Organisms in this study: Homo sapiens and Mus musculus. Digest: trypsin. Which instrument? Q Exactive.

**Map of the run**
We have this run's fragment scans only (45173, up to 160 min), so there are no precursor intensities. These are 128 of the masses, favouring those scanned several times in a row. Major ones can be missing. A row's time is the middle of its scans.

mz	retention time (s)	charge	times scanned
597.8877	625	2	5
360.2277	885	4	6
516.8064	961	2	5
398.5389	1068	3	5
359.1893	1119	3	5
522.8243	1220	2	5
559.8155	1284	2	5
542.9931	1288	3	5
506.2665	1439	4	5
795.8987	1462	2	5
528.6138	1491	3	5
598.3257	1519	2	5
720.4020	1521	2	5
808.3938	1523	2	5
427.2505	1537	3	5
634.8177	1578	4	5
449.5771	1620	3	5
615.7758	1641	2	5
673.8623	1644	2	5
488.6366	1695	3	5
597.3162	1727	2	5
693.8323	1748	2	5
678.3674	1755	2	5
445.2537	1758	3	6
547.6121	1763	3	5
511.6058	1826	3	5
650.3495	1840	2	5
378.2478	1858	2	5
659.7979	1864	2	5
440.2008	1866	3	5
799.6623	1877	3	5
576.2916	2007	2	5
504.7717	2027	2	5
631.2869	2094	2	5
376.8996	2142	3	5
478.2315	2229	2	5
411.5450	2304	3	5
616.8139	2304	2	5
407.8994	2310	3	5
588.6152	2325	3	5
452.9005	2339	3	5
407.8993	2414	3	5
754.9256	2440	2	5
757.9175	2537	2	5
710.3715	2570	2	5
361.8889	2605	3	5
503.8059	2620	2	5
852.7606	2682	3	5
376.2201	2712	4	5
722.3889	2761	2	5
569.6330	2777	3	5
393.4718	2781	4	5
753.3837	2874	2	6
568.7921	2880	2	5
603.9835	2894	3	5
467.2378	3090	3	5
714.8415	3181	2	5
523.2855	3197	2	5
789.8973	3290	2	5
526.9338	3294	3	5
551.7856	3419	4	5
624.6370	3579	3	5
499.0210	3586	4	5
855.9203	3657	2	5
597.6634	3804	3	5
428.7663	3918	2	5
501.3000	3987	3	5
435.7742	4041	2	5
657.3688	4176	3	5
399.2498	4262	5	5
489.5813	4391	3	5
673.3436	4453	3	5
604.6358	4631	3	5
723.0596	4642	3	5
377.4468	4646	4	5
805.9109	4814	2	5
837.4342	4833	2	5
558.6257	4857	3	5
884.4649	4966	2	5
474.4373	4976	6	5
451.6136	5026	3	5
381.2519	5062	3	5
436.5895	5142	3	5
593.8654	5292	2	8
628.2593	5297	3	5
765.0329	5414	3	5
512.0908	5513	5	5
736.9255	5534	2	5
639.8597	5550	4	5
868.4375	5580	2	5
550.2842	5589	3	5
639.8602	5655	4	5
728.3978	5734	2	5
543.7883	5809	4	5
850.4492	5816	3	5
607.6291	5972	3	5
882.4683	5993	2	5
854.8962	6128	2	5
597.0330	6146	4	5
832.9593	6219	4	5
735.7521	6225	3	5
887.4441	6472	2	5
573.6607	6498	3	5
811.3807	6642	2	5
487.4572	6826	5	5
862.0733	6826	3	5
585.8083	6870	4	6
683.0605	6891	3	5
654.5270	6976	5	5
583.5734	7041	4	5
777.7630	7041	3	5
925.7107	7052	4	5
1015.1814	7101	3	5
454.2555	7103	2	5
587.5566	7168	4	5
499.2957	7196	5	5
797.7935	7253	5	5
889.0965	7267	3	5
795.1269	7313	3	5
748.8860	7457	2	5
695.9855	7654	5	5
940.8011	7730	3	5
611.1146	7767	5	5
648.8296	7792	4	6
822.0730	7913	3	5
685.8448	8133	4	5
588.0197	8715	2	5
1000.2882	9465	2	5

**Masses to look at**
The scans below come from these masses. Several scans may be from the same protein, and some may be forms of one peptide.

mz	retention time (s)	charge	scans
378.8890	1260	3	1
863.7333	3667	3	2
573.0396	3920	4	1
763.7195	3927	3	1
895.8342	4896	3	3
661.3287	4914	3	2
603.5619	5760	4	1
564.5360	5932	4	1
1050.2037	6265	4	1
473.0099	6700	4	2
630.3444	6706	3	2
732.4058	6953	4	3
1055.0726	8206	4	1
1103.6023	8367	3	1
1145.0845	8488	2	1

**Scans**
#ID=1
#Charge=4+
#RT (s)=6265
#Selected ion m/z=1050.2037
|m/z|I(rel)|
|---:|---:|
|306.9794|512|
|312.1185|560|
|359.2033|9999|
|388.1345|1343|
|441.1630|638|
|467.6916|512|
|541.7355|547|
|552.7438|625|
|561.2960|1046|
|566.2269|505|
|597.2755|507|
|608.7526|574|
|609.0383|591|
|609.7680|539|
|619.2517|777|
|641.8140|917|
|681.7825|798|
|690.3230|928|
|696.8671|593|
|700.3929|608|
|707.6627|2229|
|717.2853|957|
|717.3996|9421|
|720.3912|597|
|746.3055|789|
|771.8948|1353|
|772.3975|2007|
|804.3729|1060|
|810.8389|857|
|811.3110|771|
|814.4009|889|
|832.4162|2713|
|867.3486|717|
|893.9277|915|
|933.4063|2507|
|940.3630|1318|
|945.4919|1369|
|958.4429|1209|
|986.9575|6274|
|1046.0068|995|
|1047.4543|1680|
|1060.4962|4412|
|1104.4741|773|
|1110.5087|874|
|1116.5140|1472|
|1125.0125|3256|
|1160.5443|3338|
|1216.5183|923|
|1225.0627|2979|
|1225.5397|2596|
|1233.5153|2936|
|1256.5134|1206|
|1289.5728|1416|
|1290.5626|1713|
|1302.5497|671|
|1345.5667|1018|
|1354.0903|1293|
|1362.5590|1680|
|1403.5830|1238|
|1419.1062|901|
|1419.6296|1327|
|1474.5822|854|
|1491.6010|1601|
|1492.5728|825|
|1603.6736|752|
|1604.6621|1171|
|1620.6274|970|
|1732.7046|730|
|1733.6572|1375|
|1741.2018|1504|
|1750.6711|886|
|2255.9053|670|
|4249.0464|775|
Candidates:
#1 SSVMRENENGEEEEEEAEFGEEDLFHQQGDPRTTSR | very strong, 99%
Protein: Lamin-B2 (LMNB2, Q03252)
Peak assignments: 359.20 = y6++, 717.40 = y6, 986.96 = y17++, 1060.50 = y18++, 1160.54 = y20++, 1125.01 = y19++, 1225.06 = y21++, 1233.52 = b11, 832.42 = y7, 933.41 = b8, 772.40 = y13++ 13C, 1047.45 = b9, 1362.56 = b12, 1491.60 = b13, 1741.20 = b30++, 1116.51 = y19-NH3++, 1289.57 = y22++, 771.89 = y13++, 388.13 = int. EEE, 1354.09 = y23++, 958.44 = y16++, 804.37 = b7, 1345.57 = y23-NH3++, 1620.63 = b14, 690.32 = b6, 641.81 = y11++, 893.93 = y15++, 810.84 = b14++, 1474.58 = b13-NH3, 681.78 = b12++, 746.31 = b13++, 1104.47 = b10, 1732.70 = b30-NH3++, 552.74 = b10++, 608.75 = b11-NH3++

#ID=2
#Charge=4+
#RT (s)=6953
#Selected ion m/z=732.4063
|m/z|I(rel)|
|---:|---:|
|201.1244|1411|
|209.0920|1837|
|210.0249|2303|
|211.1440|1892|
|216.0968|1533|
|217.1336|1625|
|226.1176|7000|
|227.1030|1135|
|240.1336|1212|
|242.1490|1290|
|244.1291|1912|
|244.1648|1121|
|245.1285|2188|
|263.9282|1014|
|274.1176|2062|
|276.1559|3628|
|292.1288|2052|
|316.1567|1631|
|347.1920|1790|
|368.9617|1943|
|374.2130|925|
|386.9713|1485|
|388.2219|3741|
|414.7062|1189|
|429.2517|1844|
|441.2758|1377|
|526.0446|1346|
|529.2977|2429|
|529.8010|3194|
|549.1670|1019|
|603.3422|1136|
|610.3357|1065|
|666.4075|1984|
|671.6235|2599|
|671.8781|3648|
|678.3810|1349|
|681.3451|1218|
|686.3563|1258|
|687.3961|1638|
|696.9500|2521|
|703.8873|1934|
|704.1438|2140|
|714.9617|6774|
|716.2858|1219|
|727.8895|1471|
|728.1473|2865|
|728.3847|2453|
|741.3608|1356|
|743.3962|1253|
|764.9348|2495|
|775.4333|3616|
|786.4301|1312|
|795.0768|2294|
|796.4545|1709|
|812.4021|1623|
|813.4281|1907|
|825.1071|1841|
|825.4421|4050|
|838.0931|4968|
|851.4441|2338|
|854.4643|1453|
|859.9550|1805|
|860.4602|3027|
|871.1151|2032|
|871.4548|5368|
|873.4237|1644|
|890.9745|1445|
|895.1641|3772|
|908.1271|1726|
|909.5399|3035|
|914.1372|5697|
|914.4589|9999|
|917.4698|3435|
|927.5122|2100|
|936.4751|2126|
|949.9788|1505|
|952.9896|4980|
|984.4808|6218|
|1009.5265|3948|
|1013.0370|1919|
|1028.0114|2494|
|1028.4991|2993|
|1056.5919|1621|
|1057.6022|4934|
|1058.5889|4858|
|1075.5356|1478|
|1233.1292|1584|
Candidates:
#1 DKPLKDVIIADC[Carbamidomethyl]GKIEVEKPFAIAKE | strong, 90%
Protein: Peptidyl-prolyl cis-trans isomerase B (PPIB, P23284)
Peak assignments: 226.12 = b2-H2O, 952.99 = y17++, 825.44 = b15-NH3++, 1009.53 = y18++, 895.16 = y24+++, 388.22 = y7++, 671.88 = y24++++ 13C, 276.16 = y2, 775.43 = y7, 917.47 = y16++, 909.54 = b8, 860.46 = y15++ 13C, 728.15 = precursor-NH3++++, 671.62 = y24++++, 851.44 = y15-NH3++, 244.13 = b2, 429.25 = int. PFAI, 825.11 = y22+++, 859.96 = y15++, 347.19 = y3, 796.45 = b7, 687.40 = y12++, 727.89 = precursor-H2O++++, 678.38 = y6, 227.10 = b2-NH3

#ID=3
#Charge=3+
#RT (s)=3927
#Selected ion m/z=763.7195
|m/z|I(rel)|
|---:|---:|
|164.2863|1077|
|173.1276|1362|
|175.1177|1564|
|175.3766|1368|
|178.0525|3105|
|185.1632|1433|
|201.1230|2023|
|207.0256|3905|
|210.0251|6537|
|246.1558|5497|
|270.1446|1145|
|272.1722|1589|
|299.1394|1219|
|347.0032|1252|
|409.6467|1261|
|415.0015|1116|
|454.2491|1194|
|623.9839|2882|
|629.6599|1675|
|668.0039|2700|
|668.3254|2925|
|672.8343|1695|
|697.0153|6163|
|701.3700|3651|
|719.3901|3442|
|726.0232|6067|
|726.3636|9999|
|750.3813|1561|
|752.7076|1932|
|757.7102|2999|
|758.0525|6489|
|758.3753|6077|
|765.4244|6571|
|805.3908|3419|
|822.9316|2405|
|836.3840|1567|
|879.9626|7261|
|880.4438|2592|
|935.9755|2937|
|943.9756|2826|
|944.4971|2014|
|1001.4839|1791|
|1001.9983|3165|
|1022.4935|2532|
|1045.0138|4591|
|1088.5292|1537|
Candidates:
#1 LSSDQNDKAASAAREELKEAR | very strong, 99%
Protein: Lamin-B2 (LMNB2, Q03252)
Peak assignments: 726.36 = y20+++ 13C, 879.96 = y16++, 765.42 = y14++, 758.05 = precursor-NH3+++, 697.02 = y19+++, 726.02 = y20+++, 246.16 = y2, 1045.01 = y19++, 701.37 = y13++, 757.71 = precursor-H2O+++, 943.98 = y17++, 668.00 = y18+++, 1022.49 = b19++, 822.93 = y15++, 201.12 = b2, 1001.48 = y18++, 175.12 = y1, 1088.53 = y20++, 173.13 = a2, 270.14 = b3-H2O

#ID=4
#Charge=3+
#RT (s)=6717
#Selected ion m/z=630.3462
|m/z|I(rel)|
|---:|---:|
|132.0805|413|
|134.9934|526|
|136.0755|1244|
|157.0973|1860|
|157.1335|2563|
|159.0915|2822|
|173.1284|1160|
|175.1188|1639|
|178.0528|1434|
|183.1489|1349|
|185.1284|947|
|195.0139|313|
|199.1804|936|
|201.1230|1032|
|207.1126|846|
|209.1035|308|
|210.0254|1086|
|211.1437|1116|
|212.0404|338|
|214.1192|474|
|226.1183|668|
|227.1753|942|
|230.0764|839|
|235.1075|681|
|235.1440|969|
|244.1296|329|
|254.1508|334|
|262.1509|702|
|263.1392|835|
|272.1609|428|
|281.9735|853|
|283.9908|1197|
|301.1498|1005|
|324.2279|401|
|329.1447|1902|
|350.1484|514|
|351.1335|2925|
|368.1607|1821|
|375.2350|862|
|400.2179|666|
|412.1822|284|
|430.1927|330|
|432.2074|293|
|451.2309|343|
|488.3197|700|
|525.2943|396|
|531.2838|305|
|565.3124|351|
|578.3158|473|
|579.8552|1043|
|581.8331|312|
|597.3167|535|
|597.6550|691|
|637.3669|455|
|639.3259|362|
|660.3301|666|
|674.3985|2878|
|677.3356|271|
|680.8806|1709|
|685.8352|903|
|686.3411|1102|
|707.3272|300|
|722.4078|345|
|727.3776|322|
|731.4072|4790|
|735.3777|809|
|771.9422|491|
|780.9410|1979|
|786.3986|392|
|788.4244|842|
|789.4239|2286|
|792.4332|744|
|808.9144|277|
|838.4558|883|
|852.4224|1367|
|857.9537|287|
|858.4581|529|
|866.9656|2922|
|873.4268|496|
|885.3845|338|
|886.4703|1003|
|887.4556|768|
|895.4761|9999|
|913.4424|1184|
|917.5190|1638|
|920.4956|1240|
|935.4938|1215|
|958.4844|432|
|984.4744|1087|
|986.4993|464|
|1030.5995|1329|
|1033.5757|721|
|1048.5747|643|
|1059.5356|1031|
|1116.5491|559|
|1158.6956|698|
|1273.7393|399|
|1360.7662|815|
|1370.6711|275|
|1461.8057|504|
Candidates:
#1 VGGDVTSDKLKDWLISR | strong, 90%
Protein: Leucine--tRNA ligase, mitochondrial (LARS2, Q15031)
Peak assignments: 895.48 = y16++, 731.41 = y12++, 866.97 = y15++, 674.40 = y5, 159.09 = immonium W, 789.42 = y6, 780.94 = y13++, 329.14 = b4, 157.10 = b2, 680.88 = y11++, 175.12 = y1, 917.52 = y7, 1030.60 = y8, 173.13 = int. VT-CO, 579.86 = y9++, 201.12 = int. VT, 301.15 = a4, 886.47 = y16-H2O++, 227.18 = int. LI, 199.18 = int. LI-CO, 838.46 = y14++, 375.24 = y3, 230.08 = int. GGD, 1360.77 = y11, 262.15 = y2, 488.32 = y4, 1158.70 = y9, 597.66 = y16+++ 13C, 597.32 = y16+++, 858.46 = y15-NH3++, 1461.81 = y12, 771.94 = y13-H2O++, 214.12 = b3, 578.32 = y15+++, 637.37 = y10++, 722.41 = y12-H2O++, 244.13 = int. DK, 432.21 = int. TSDK, 857.95 = b16++
Probable co-eluting peptide: AISFVGSNKAGEYIFER (3+), giving 185.13 = b2, 272.16 = b3, 451.23 = y3, 727.38 = y5, 913.44 = y7, 984.47 = y8, 1370.67 = y12

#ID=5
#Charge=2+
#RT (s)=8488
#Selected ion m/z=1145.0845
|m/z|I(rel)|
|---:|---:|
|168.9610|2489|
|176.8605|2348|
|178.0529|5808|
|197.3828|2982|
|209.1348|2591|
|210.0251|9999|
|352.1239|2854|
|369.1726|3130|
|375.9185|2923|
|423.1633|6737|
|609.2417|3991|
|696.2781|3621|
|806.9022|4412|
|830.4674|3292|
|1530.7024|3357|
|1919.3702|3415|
Candidates:
#1 [Acetyl]-GDHAWSFLKDFLAGGVAAAVSK | weak, 60%
Protein: ADP/ATP translocase 1 (SLC25A4, P12235), if the peptide is right
Peak assignments: 423.16 = b4, 609.24 = b5, 696.28 = b6, 830.47 = y10, 352.12 = b3

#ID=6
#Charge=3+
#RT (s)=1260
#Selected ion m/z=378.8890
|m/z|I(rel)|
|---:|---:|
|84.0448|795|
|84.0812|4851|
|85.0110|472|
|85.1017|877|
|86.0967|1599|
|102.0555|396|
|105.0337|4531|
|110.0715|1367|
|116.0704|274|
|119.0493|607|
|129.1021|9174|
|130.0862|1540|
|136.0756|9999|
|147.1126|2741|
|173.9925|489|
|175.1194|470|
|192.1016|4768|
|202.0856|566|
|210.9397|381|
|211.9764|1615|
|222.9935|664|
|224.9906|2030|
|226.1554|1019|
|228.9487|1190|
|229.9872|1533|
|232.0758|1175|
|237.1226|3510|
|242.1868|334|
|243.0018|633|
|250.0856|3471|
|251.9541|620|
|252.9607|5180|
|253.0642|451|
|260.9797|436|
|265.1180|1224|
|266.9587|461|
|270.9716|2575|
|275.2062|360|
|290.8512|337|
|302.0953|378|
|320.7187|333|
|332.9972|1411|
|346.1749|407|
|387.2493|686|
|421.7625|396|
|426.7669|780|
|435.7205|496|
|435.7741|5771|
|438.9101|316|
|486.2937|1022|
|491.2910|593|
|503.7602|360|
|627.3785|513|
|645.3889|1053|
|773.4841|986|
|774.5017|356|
Candidates:
#1 YTPKEQLKK | very strong, 99%
Protein: Bifunctional methylenetetrahydrofolate dehydrogenase/cyclohydrolase, mitochondrial (MTHFD2, P13995)
Peak assignments: 136.08 = immonium Y, 129.10 = y1-H2O, 435.77 = y7++, 84.08 = immonium K-NH3, 237.12 = a2, 147.11 = y1, 86.10 = immonium L/I, 130.09 = y1-NH3, 265.12 = b2, 645.39 = y5, 486.29 = y8++, 773.48 = y6, 84.04 = immonium E-H2O, 426.77 = y7-H2O++, 387.25 = y6++, 627.38 = y5-H2O, 102.06 = immonium E, 275.21 = y2, 290.85 = y7+++

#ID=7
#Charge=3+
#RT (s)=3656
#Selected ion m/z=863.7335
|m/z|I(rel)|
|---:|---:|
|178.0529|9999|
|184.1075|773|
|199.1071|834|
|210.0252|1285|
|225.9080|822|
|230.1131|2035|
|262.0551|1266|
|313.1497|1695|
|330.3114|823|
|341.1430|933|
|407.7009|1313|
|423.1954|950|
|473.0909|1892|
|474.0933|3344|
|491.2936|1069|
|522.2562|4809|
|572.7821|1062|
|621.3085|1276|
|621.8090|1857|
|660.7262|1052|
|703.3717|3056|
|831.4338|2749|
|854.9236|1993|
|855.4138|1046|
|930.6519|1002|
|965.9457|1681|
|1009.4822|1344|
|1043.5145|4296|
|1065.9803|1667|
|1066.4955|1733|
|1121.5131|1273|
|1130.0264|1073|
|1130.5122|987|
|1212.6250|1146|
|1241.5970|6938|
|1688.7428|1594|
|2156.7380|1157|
Candidates:
#1 ATTQNSEIC[Carbamidomethyl]SGQAPTPDQPDTSKR | strong, 90%
Protein: Twinkle mtDNA helicase (TWNK, Q96RR1)
Peak assignments: 1241.60 = y11, 522.26 = y9++, 1043.51 = y9, 703.37 = y6, 831.43 = y7, 621.81 = y11++ 13C, 407.70 = y7-NH3++, 621.31 = y11++, 491.29 = y4, 572.78 = y10++, 341.14 = int. PDQ

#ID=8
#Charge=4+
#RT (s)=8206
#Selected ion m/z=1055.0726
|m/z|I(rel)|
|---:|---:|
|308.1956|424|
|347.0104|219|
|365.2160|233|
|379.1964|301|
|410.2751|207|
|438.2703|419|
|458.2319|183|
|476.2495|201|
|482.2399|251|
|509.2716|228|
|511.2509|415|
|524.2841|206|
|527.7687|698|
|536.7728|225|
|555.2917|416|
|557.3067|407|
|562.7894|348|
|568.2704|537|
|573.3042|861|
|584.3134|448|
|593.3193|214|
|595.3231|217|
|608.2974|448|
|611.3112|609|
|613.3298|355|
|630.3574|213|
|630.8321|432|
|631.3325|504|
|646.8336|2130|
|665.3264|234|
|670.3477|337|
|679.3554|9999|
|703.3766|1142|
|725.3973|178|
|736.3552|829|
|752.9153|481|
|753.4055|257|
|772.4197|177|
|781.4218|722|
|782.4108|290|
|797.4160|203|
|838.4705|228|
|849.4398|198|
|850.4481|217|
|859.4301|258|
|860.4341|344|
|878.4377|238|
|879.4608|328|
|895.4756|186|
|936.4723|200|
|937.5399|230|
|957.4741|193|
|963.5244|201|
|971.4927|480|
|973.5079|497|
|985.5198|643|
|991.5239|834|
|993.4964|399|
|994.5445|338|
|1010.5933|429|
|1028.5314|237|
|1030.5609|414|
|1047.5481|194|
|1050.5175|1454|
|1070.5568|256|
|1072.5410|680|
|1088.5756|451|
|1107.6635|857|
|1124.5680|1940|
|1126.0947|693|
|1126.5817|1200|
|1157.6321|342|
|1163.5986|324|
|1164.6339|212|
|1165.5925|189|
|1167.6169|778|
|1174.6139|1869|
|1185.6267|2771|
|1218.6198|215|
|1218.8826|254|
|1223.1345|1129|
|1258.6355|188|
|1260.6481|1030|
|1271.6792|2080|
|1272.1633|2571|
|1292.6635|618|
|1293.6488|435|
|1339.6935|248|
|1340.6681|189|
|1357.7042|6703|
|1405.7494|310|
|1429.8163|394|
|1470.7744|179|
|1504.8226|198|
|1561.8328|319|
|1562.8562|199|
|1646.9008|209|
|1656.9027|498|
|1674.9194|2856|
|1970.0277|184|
Candidates: unidentified

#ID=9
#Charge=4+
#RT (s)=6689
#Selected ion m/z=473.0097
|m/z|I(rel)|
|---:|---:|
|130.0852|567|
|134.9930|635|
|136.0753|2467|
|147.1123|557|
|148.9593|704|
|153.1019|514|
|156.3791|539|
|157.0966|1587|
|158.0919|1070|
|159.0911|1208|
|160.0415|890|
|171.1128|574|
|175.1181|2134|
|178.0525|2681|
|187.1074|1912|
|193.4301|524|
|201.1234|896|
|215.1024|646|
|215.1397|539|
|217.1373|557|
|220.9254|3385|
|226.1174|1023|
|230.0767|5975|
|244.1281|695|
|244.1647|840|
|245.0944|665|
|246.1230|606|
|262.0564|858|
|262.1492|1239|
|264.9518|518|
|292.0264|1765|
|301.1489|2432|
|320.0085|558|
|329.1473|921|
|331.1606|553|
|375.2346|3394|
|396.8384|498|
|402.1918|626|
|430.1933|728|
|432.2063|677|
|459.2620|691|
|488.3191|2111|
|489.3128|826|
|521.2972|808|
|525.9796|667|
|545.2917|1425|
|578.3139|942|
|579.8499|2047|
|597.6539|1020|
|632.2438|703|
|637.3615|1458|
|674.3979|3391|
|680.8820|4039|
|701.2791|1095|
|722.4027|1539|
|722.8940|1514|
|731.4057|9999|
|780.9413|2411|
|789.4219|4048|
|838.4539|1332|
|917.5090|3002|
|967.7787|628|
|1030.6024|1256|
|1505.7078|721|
The same neutral mass as scan 4, in a different charge state and at about the same time. Recurring here: scan 4's y8, y9++, y10++, y11++, y12++, y13++, y14++ and y15+++.
Candidates:
#1 VGGDVTSDKLKDWLISR | very strong, 99%
Protein: Leucine--tRNA ligase, mitochondrial (LARS2, Q15031)
Peak assignments: 731.41 = y12++, 230.08 = int. GGD, 789.42 = y6, 680.88 = y11++, 375.23 = y3, 674.40 = y5, 917.51 = y7, 301.15 = a4, 780.94 = y13++, 175.12 = y1, 488.32 = y4, 579.85 = y9++, 187.11 = int. DV-CO, 157.10 = b2, 722.40 = y12-H2O++, 722.89 = y12-NH3++, 637.36 = y10++, 838.45 = y14++, 1030.60 = y8, 262.15 = y2, 159.09 = immonium W, 158.09 = y1-NH3, 578.31 = y15+++, 329.15 = b4, 201.12 = int. VT, 244.13 = int. DK, 459.26 = y7++, 432.21 = int. TSDK, 215.10 = int. DV, 331.16 = int. SDK

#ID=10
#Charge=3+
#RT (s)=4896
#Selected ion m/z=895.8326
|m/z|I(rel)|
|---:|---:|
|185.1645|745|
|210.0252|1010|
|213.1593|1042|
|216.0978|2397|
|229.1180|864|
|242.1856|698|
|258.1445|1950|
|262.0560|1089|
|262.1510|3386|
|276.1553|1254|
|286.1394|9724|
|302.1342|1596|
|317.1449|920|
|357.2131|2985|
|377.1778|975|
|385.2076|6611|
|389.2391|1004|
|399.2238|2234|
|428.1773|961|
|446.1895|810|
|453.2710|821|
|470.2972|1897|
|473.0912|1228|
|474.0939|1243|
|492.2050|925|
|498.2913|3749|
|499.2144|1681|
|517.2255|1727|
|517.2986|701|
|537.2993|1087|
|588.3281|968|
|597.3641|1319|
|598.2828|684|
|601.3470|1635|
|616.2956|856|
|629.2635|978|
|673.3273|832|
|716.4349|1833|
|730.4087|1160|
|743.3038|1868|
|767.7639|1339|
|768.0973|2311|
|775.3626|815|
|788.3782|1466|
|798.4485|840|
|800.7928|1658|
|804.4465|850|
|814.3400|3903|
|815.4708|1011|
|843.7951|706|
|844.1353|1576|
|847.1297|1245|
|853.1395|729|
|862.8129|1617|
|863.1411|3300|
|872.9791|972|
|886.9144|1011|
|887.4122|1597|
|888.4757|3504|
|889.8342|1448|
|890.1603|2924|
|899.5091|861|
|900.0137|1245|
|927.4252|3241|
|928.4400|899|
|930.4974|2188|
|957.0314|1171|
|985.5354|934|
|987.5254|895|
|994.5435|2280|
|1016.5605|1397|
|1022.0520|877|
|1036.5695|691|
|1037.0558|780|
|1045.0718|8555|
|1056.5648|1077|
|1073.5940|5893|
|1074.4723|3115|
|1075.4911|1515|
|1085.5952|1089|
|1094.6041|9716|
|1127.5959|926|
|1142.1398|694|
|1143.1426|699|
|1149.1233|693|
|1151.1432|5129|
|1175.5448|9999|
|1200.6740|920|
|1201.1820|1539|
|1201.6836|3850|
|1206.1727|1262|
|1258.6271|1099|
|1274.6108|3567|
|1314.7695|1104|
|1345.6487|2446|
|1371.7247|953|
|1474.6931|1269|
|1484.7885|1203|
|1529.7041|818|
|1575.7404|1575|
Candidates: no confident match

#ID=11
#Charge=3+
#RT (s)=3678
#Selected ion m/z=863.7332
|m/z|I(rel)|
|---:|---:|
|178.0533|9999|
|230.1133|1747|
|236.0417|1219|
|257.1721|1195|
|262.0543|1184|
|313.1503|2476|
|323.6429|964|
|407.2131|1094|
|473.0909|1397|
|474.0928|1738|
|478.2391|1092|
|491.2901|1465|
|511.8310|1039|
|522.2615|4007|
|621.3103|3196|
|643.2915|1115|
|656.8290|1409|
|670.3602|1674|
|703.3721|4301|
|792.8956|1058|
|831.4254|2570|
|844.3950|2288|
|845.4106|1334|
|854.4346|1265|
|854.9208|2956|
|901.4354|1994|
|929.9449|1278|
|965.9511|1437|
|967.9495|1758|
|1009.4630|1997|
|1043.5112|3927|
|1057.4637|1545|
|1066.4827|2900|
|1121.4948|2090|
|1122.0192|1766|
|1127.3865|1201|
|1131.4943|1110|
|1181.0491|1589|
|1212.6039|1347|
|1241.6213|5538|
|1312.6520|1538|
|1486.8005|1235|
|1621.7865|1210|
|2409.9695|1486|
Same precursor as scan 7 and at about the same time. The peaks in common include scan 7's y4, y6, y7, y9, y9++, y11 and y11++.
Candidates:
#1 ATTQNSEIC[Carbamidomethyl]SGQAPTPDQPDTSKR | strong, 90%
Protein: Twinkle mtDNA helicase (TWNK, Q96RR1)
Peak assignments: 1241.62 = y11, 703.37 = y6, 522.26 = y9++, 1043.51 = y9, 621.31 = y11++, 831.43 = y7, 1312.65 = y12, 491.29 = y4, 656.83 = y12++, 845.41 = b8, 1131.49 = b11-H2O, 407.21 = y7-H2O++, 792.90 = y15++

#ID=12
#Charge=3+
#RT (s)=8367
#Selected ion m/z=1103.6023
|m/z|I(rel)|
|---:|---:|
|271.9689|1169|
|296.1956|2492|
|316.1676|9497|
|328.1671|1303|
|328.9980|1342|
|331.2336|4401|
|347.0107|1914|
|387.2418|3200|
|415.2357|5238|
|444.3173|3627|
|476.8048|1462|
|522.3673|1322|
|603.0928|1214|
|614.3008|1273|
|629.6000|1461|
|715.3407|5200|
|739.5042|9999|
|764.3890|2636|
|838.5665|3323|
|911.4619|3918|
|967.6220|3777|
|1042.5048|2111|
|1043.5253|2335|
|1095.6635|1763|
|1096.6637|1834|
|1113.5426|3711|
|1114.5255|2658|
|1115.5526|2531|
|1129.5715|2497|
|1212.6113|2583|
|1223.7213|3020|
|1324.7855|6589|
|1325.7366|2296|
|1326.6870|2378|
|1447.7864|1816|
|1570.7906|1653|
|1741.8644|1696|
Candidates:
#1 MALVPGKDCLTPVMAVNMLTQQEVPVVILAK | strong, 90%
Protein: Leucine--tRNA ligase, mitochondrial (LARS2, Q15031)
Peak assignments: 739.50 = y7, 316.17 = b3, 1324.79 = y12, 415.24 = b4, 331.23 = y3, 967.62 = y9, 444.32 = y4, 838.57 = y8, 387.24 = a4, 1223.72 = y11, 764.39 = b15++, 1129.57 = b11, 296.20 = int. VPV, 1043.53 = b20++, 1096.66 = y10 13C, 1447.79 = y27++, 1095.66 = y10, 522.37 = int. PVVIL, 328.17 = int. PVM

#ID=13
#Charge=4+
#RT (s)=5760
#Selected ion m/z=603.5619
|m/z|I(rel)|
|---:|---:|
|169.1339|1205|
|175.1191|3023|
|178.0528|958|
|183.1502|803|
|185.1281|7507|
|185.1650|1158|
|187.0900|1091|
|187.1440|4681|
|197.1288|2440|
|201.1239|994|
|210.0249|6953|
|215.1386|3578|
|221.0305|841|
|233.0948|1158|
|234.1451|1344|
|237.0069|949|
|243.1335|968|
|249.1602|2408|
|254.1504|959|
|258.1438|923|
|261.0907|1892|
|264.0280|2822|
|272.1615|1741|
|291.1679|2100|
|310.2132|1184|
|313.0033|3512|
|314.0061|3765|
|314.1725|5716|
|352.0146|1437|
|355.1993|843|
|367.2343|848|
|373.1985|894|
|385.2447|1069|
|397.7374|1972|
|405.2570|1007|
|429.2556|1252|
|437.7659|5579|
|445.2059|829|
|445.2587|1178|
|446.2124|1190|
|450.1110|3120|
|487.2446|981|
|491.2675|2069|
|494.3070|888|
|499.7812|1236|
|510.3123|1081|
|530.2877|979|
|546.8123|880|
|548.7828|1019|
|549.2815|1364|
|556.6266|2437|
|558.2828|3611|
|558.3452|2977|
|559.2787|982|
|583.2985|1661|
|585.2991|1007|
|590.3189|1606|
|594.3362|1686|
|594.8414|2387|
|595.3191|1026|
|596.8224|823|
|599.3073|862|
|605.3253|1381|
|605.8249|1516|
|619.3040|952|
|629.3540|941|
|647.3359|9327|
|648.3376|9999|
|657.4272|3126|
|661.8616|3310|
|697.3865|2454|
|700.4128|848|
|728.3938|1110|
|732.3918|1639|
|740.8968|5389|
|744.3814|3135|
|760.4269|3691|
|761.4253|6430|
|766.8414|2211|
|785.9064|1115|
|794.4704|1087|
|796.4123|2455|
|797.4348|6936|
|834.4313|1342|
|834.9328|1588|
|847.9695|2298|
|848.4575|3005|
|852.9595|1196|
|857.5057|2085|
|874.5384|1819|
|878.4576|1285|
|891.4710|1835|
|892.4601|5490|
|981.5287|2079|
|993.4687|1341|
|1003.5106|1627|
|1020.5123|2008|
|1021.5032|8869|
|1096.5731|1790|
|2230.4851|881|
Candidates:
#1 RICNAVSPDKDVDGFHVINVGR | strong, 90%
Protein: Bifunctional methylenetetrahydrofolate dehydrogenase/cyclohydrolase, mitochondrial (MTHFD2, P13995)
Peak assignments: 558.28 = b5, 744.38 = b7, 175.12 = y1, 558.35 = y5, 556.63 = y15+++, 981.53 = y9-NH3, 491.27 = y9-NH3++, 397.74 = y7++, 1096.57 = y10-NH3, 834.93 = y15++ 13C, 549.28 = y10-NH3++ 13C, 834.43 = y15++, 499.78 = y9++, 445.26 = y4, 785.91 = y14++, 728.39 = y13++, 794.47 = y7, 548.78 = y10-NH3++, 487.24 = b4, 530.29 = a5, 373.20 = b3, 599.31 = precursor-NH3++++

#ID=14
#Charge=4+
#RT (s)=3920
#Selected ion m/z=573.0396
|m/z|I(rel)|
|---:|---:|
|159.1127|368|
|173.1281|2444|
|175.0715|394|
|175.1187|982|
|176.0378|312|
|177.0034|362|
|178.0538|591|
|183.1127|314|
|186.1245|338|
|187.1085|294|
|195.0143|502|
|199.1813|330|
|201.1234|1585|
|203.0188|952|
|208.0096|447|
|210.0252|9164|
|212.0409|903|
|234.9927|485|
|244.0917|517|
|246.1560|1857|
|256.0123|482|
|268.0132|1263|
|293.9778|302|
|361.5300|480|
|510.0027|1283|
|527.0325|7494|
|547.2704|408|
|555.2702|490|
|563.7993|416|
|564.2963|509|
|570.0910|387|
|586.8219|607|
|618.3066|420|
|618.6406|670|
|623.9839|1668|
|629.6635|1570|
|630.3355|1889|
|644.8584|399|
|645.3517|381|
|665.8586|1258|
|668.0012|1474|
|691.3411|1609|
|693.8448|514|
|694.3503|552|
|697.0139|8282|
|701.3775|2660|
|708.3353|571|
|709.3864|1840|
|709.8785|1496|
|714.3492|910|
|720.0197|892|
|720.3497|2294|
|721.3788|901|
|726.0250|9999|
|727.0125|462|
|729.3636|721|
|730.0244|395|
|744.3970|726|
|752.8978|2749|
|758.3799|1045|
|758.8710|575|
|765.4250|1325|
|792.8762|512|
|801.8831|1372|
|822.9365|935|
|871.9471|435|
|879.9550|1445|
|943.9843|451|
The same neutral mass as scan 3, at another charge and at about the same time. Shared peaks include that scan's y13++, y14++, y15++, y16++, y17++, y18+++, y19+++ and y20+++.
Candidates:
#1 LSSDQNDKAASAAREELKEAR | very strong, 99%
Protein: Lamin-B2 (LMNB2, Q03252)
Peak assignments: 726.03 = y20+++, 697.01 = y19+++, 701.38 = y13++, 173.13 = a2, 630.34 = y11++, 246.16 = y2, 201.12 = b2, 629.66 = y17+++, 668.00 = y18+++, 879.96 = y16++, 765.43 = y14++, 665.86 = y12++, 175.12 = y1, 822.94 = y15++, 586.82 = y10++, 708.34 = b14++, 244.09 = int. DQ, 943.98 = y17++, 175.07 = int. SS, 183.11 = b2-H2O

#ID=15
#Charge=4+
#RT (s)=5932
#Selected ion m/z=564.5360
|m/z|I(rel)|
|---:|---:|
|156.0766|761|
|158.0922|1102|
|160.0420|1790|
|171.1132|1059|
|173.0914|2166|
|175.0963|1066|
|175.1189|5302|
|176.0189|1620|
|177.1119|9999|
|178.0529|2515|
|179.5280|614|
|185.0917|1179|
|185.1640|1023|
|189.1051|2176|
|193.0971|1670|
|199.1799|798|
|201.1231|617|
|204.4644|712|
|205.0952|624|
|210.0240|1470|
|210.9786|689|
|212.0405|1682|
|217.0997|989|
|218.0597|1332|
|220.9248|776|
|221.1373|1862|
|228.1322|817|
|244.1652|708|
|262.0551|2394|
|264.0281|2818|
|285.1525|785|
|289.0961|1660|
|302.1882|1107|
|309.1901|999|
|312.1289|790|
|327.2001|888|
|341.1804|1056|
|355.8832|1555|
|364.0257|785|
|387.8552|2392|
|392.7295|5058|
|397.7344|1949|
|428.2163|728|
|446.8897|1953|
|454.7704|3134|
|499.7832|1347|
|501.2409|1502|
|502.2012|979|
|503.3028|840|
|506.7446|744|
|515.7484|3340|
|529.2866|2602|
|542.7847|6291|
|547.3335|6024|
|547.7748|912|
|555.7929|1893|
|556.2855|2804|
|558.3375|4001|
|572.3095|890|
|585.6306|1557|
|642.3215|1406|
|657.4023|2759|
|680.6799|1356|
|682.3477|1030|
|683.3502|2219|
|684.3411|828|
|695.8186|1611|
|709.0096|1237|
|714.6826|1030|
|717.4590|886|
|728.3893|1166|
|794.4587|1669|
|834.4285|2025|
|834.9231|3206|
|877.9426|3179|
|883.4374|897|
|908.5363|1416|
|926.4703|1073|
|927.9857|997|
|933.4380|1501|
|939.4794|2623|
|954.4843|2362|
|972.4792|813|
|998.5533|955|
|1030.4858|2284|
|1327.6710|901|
Relative to scan 13, the neutral mass is about 156.10 Da lighter. The peaks in common include that scan's y1, y5, y7, y7++, y9++, y13++ and y15++. Moved by the same mass: scan 13's b3 to 217.10 (b2 here).
Candidates:
#1 ICNAVSPDKDVDGFHVINVGR | very strong, 99%
Protein: Bifunctional methylenetetrahydrofolate dehydrogenase/cyclohydrolase, mitochondrial (MTHFD2, P13995)
Peak assignments: 175.12 = y1, 558.34 = y5, 834.92 = y15++ 13C, 877.94 = y16++, 657.40 = y6, 954.48 = y18-NH3++, 189.11 = a2, 834.43 = y15++, 397.73 = y7++, 794.46 = y7, 289.10 = int. CNA, 585.63 = y16+++, 501.24 = b5, 499.78 = y9++, 728.39 = y13++, 158.09 = y1-NH3, 341.18 = int. PDK, 714.68 = y20+++, 217.10 = b2, 998.55 = y9, 1327.67 = y12, 327.20 = int. VIN, 285.15 = int. NAV, 428.22 = int. SPDK

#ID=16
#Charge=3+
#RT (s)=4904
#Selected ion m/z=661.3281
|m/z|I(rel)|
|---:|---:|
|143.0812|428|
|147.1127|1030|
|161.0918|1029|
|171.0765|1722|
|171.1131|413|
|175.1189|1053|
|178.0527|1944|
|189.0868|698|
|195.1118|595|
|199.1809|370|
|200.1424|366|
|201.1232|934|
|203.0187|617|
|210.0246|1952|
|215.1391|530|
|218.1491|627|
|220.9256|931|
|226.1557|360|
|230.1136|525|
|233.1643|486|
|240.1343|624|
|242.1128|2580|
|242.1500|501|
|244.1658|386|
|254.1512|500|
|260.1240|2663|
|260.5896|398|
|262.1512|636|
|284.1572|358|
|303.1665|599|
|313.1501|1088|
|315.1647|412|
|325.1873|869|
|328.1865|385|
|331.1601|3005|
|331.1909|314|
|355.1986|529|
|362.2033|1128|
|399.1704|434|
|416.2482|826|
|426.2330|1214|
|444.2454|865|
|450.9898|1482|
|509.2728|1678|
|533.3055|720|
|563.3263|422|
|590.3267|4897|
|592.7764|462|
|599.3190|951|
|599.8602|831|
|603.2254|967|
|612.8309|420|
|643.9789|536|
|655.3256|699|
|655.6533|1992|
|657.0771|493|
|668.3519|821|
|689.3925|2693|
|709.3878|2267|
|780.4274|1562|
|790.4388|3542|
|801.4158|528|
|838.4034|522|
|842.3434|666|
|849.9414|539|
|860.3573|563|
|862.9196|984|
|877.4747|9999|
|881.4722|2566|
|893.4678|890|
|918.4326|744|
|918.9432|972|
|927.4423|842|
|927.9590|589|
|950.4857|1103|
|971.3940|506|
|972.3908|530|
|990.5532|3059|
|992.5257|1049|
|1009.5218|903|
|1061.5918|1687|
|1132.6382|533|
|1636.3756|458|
Candidates:
#1 KEDDDKELQTASIFGSAK | very strong, 99%
Protein: Twinkle mtDNA helicase (TWNK, Q96RR1)
Peak assignments: 881.47 = y9, 709.39 = y7, 655.65 = precursor-NH3+++, 509.27 = y5, 780.43 = y8, 362.20 = y4, 147.11 = y1, 862.92 = y16++, 603.23 = b5, 201.12 = y2-NH3, 1009.52 = y10, 927.44 = y17++, 918.43 = b17++, 655.33 = precursor-H2O+++, 842.34 = b7-H2O, 218.15 = y2, 240.13 = b2-H2O, 303.17 = y6-NH3++, 860.36 = b7, 355.20 = y7++, 592.78 = b10-H2O++
Probable co-eluting peptide: TSAALSTVGSAISR (2+), giving 175.12 = y1, 189.09 = b2, 260.12 = b3, 262.15 = y2, 331.16 = b4, 444.25 = b5, 533.31 = y5, 590.33 = y6, 689.39 = y7, 790.44 = y8, 877.47 = y9, 990.55 = y10, 1061.59 = y11, 1132.64 = y12

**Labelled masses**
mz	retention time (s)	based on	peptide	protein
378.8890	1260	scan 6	YTPKEQLKK	MTHFD2
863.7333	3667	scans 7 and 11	ATTQNSEIC[Carbamidomethyl]SGQAPTPDQPDTSKR	TWNK
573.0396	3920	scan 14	LSSDQNDKAASAAREELKEAR	LMNB2
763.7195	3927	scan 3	LSSDQNDKAASAAREELKEAR	LMNB2
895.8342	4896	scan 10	unknown	-
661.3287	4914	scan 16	KEDDDKELQTASIFGSAK	TWNK
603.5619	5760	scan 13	RICNAVSPDKDVDGFHVINVGR	MTHFD2
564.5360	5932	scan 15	ICNAVSPDKDVDGFHVINVGR	MTHFD2
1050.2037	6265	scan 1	SSVMRENENGEEEEEEAEFGEEDLFHQQGDPRTTSR	LMNB2
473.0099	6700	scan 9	VGGDVTSDKLKDWLISR	LARS2
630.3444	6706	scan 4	VGGDVTSDKLKDWLISR	LARS2
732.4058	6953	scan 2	DKPLKDVIIADC[Carbamidomethyl]GKIEVEKPFAIAKE	PPIB
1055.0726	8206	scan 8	unknown	-
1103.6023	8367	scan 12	MALVPGKDCLTPVMAVNMLTQQEVPVVILAK	LARS2
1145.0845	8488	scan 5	[Acetyl]-GDHAWSFLKDFLAGGVAAAVSK (uncertain)	SLC25A4, if the peptide is right

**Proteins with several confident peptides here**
- Scans 1, 3 and 14: 2 peptides of Lamin-B2 (LMNB2, Q03252). These scans cover residues 291-311 and 580-615 of its 620 residues.
- Scans 4, 9 and 12: 2 peptides of Leucine--tRNA ligase, mitochondrial (LARS2, Q15031). These scans cover residues 333-363 and 435-451 of its 903 residues.
- Scans 6, 13 and 15: 3 peptides of Bifunctional methylenetetrahydrofolate dehydrogenase/cyclohydrolase, mitochondrial (MTHFD2, P13995). These scans cover residues 143-164 and 234-242 of its 350 residues.
- Scans 7, 11 and 16: 2 peptides of Twinkle mtDNA helicase (TWNK, Q96RR1). These scans cover residues 561-578 and 659-682 of its 684 residues.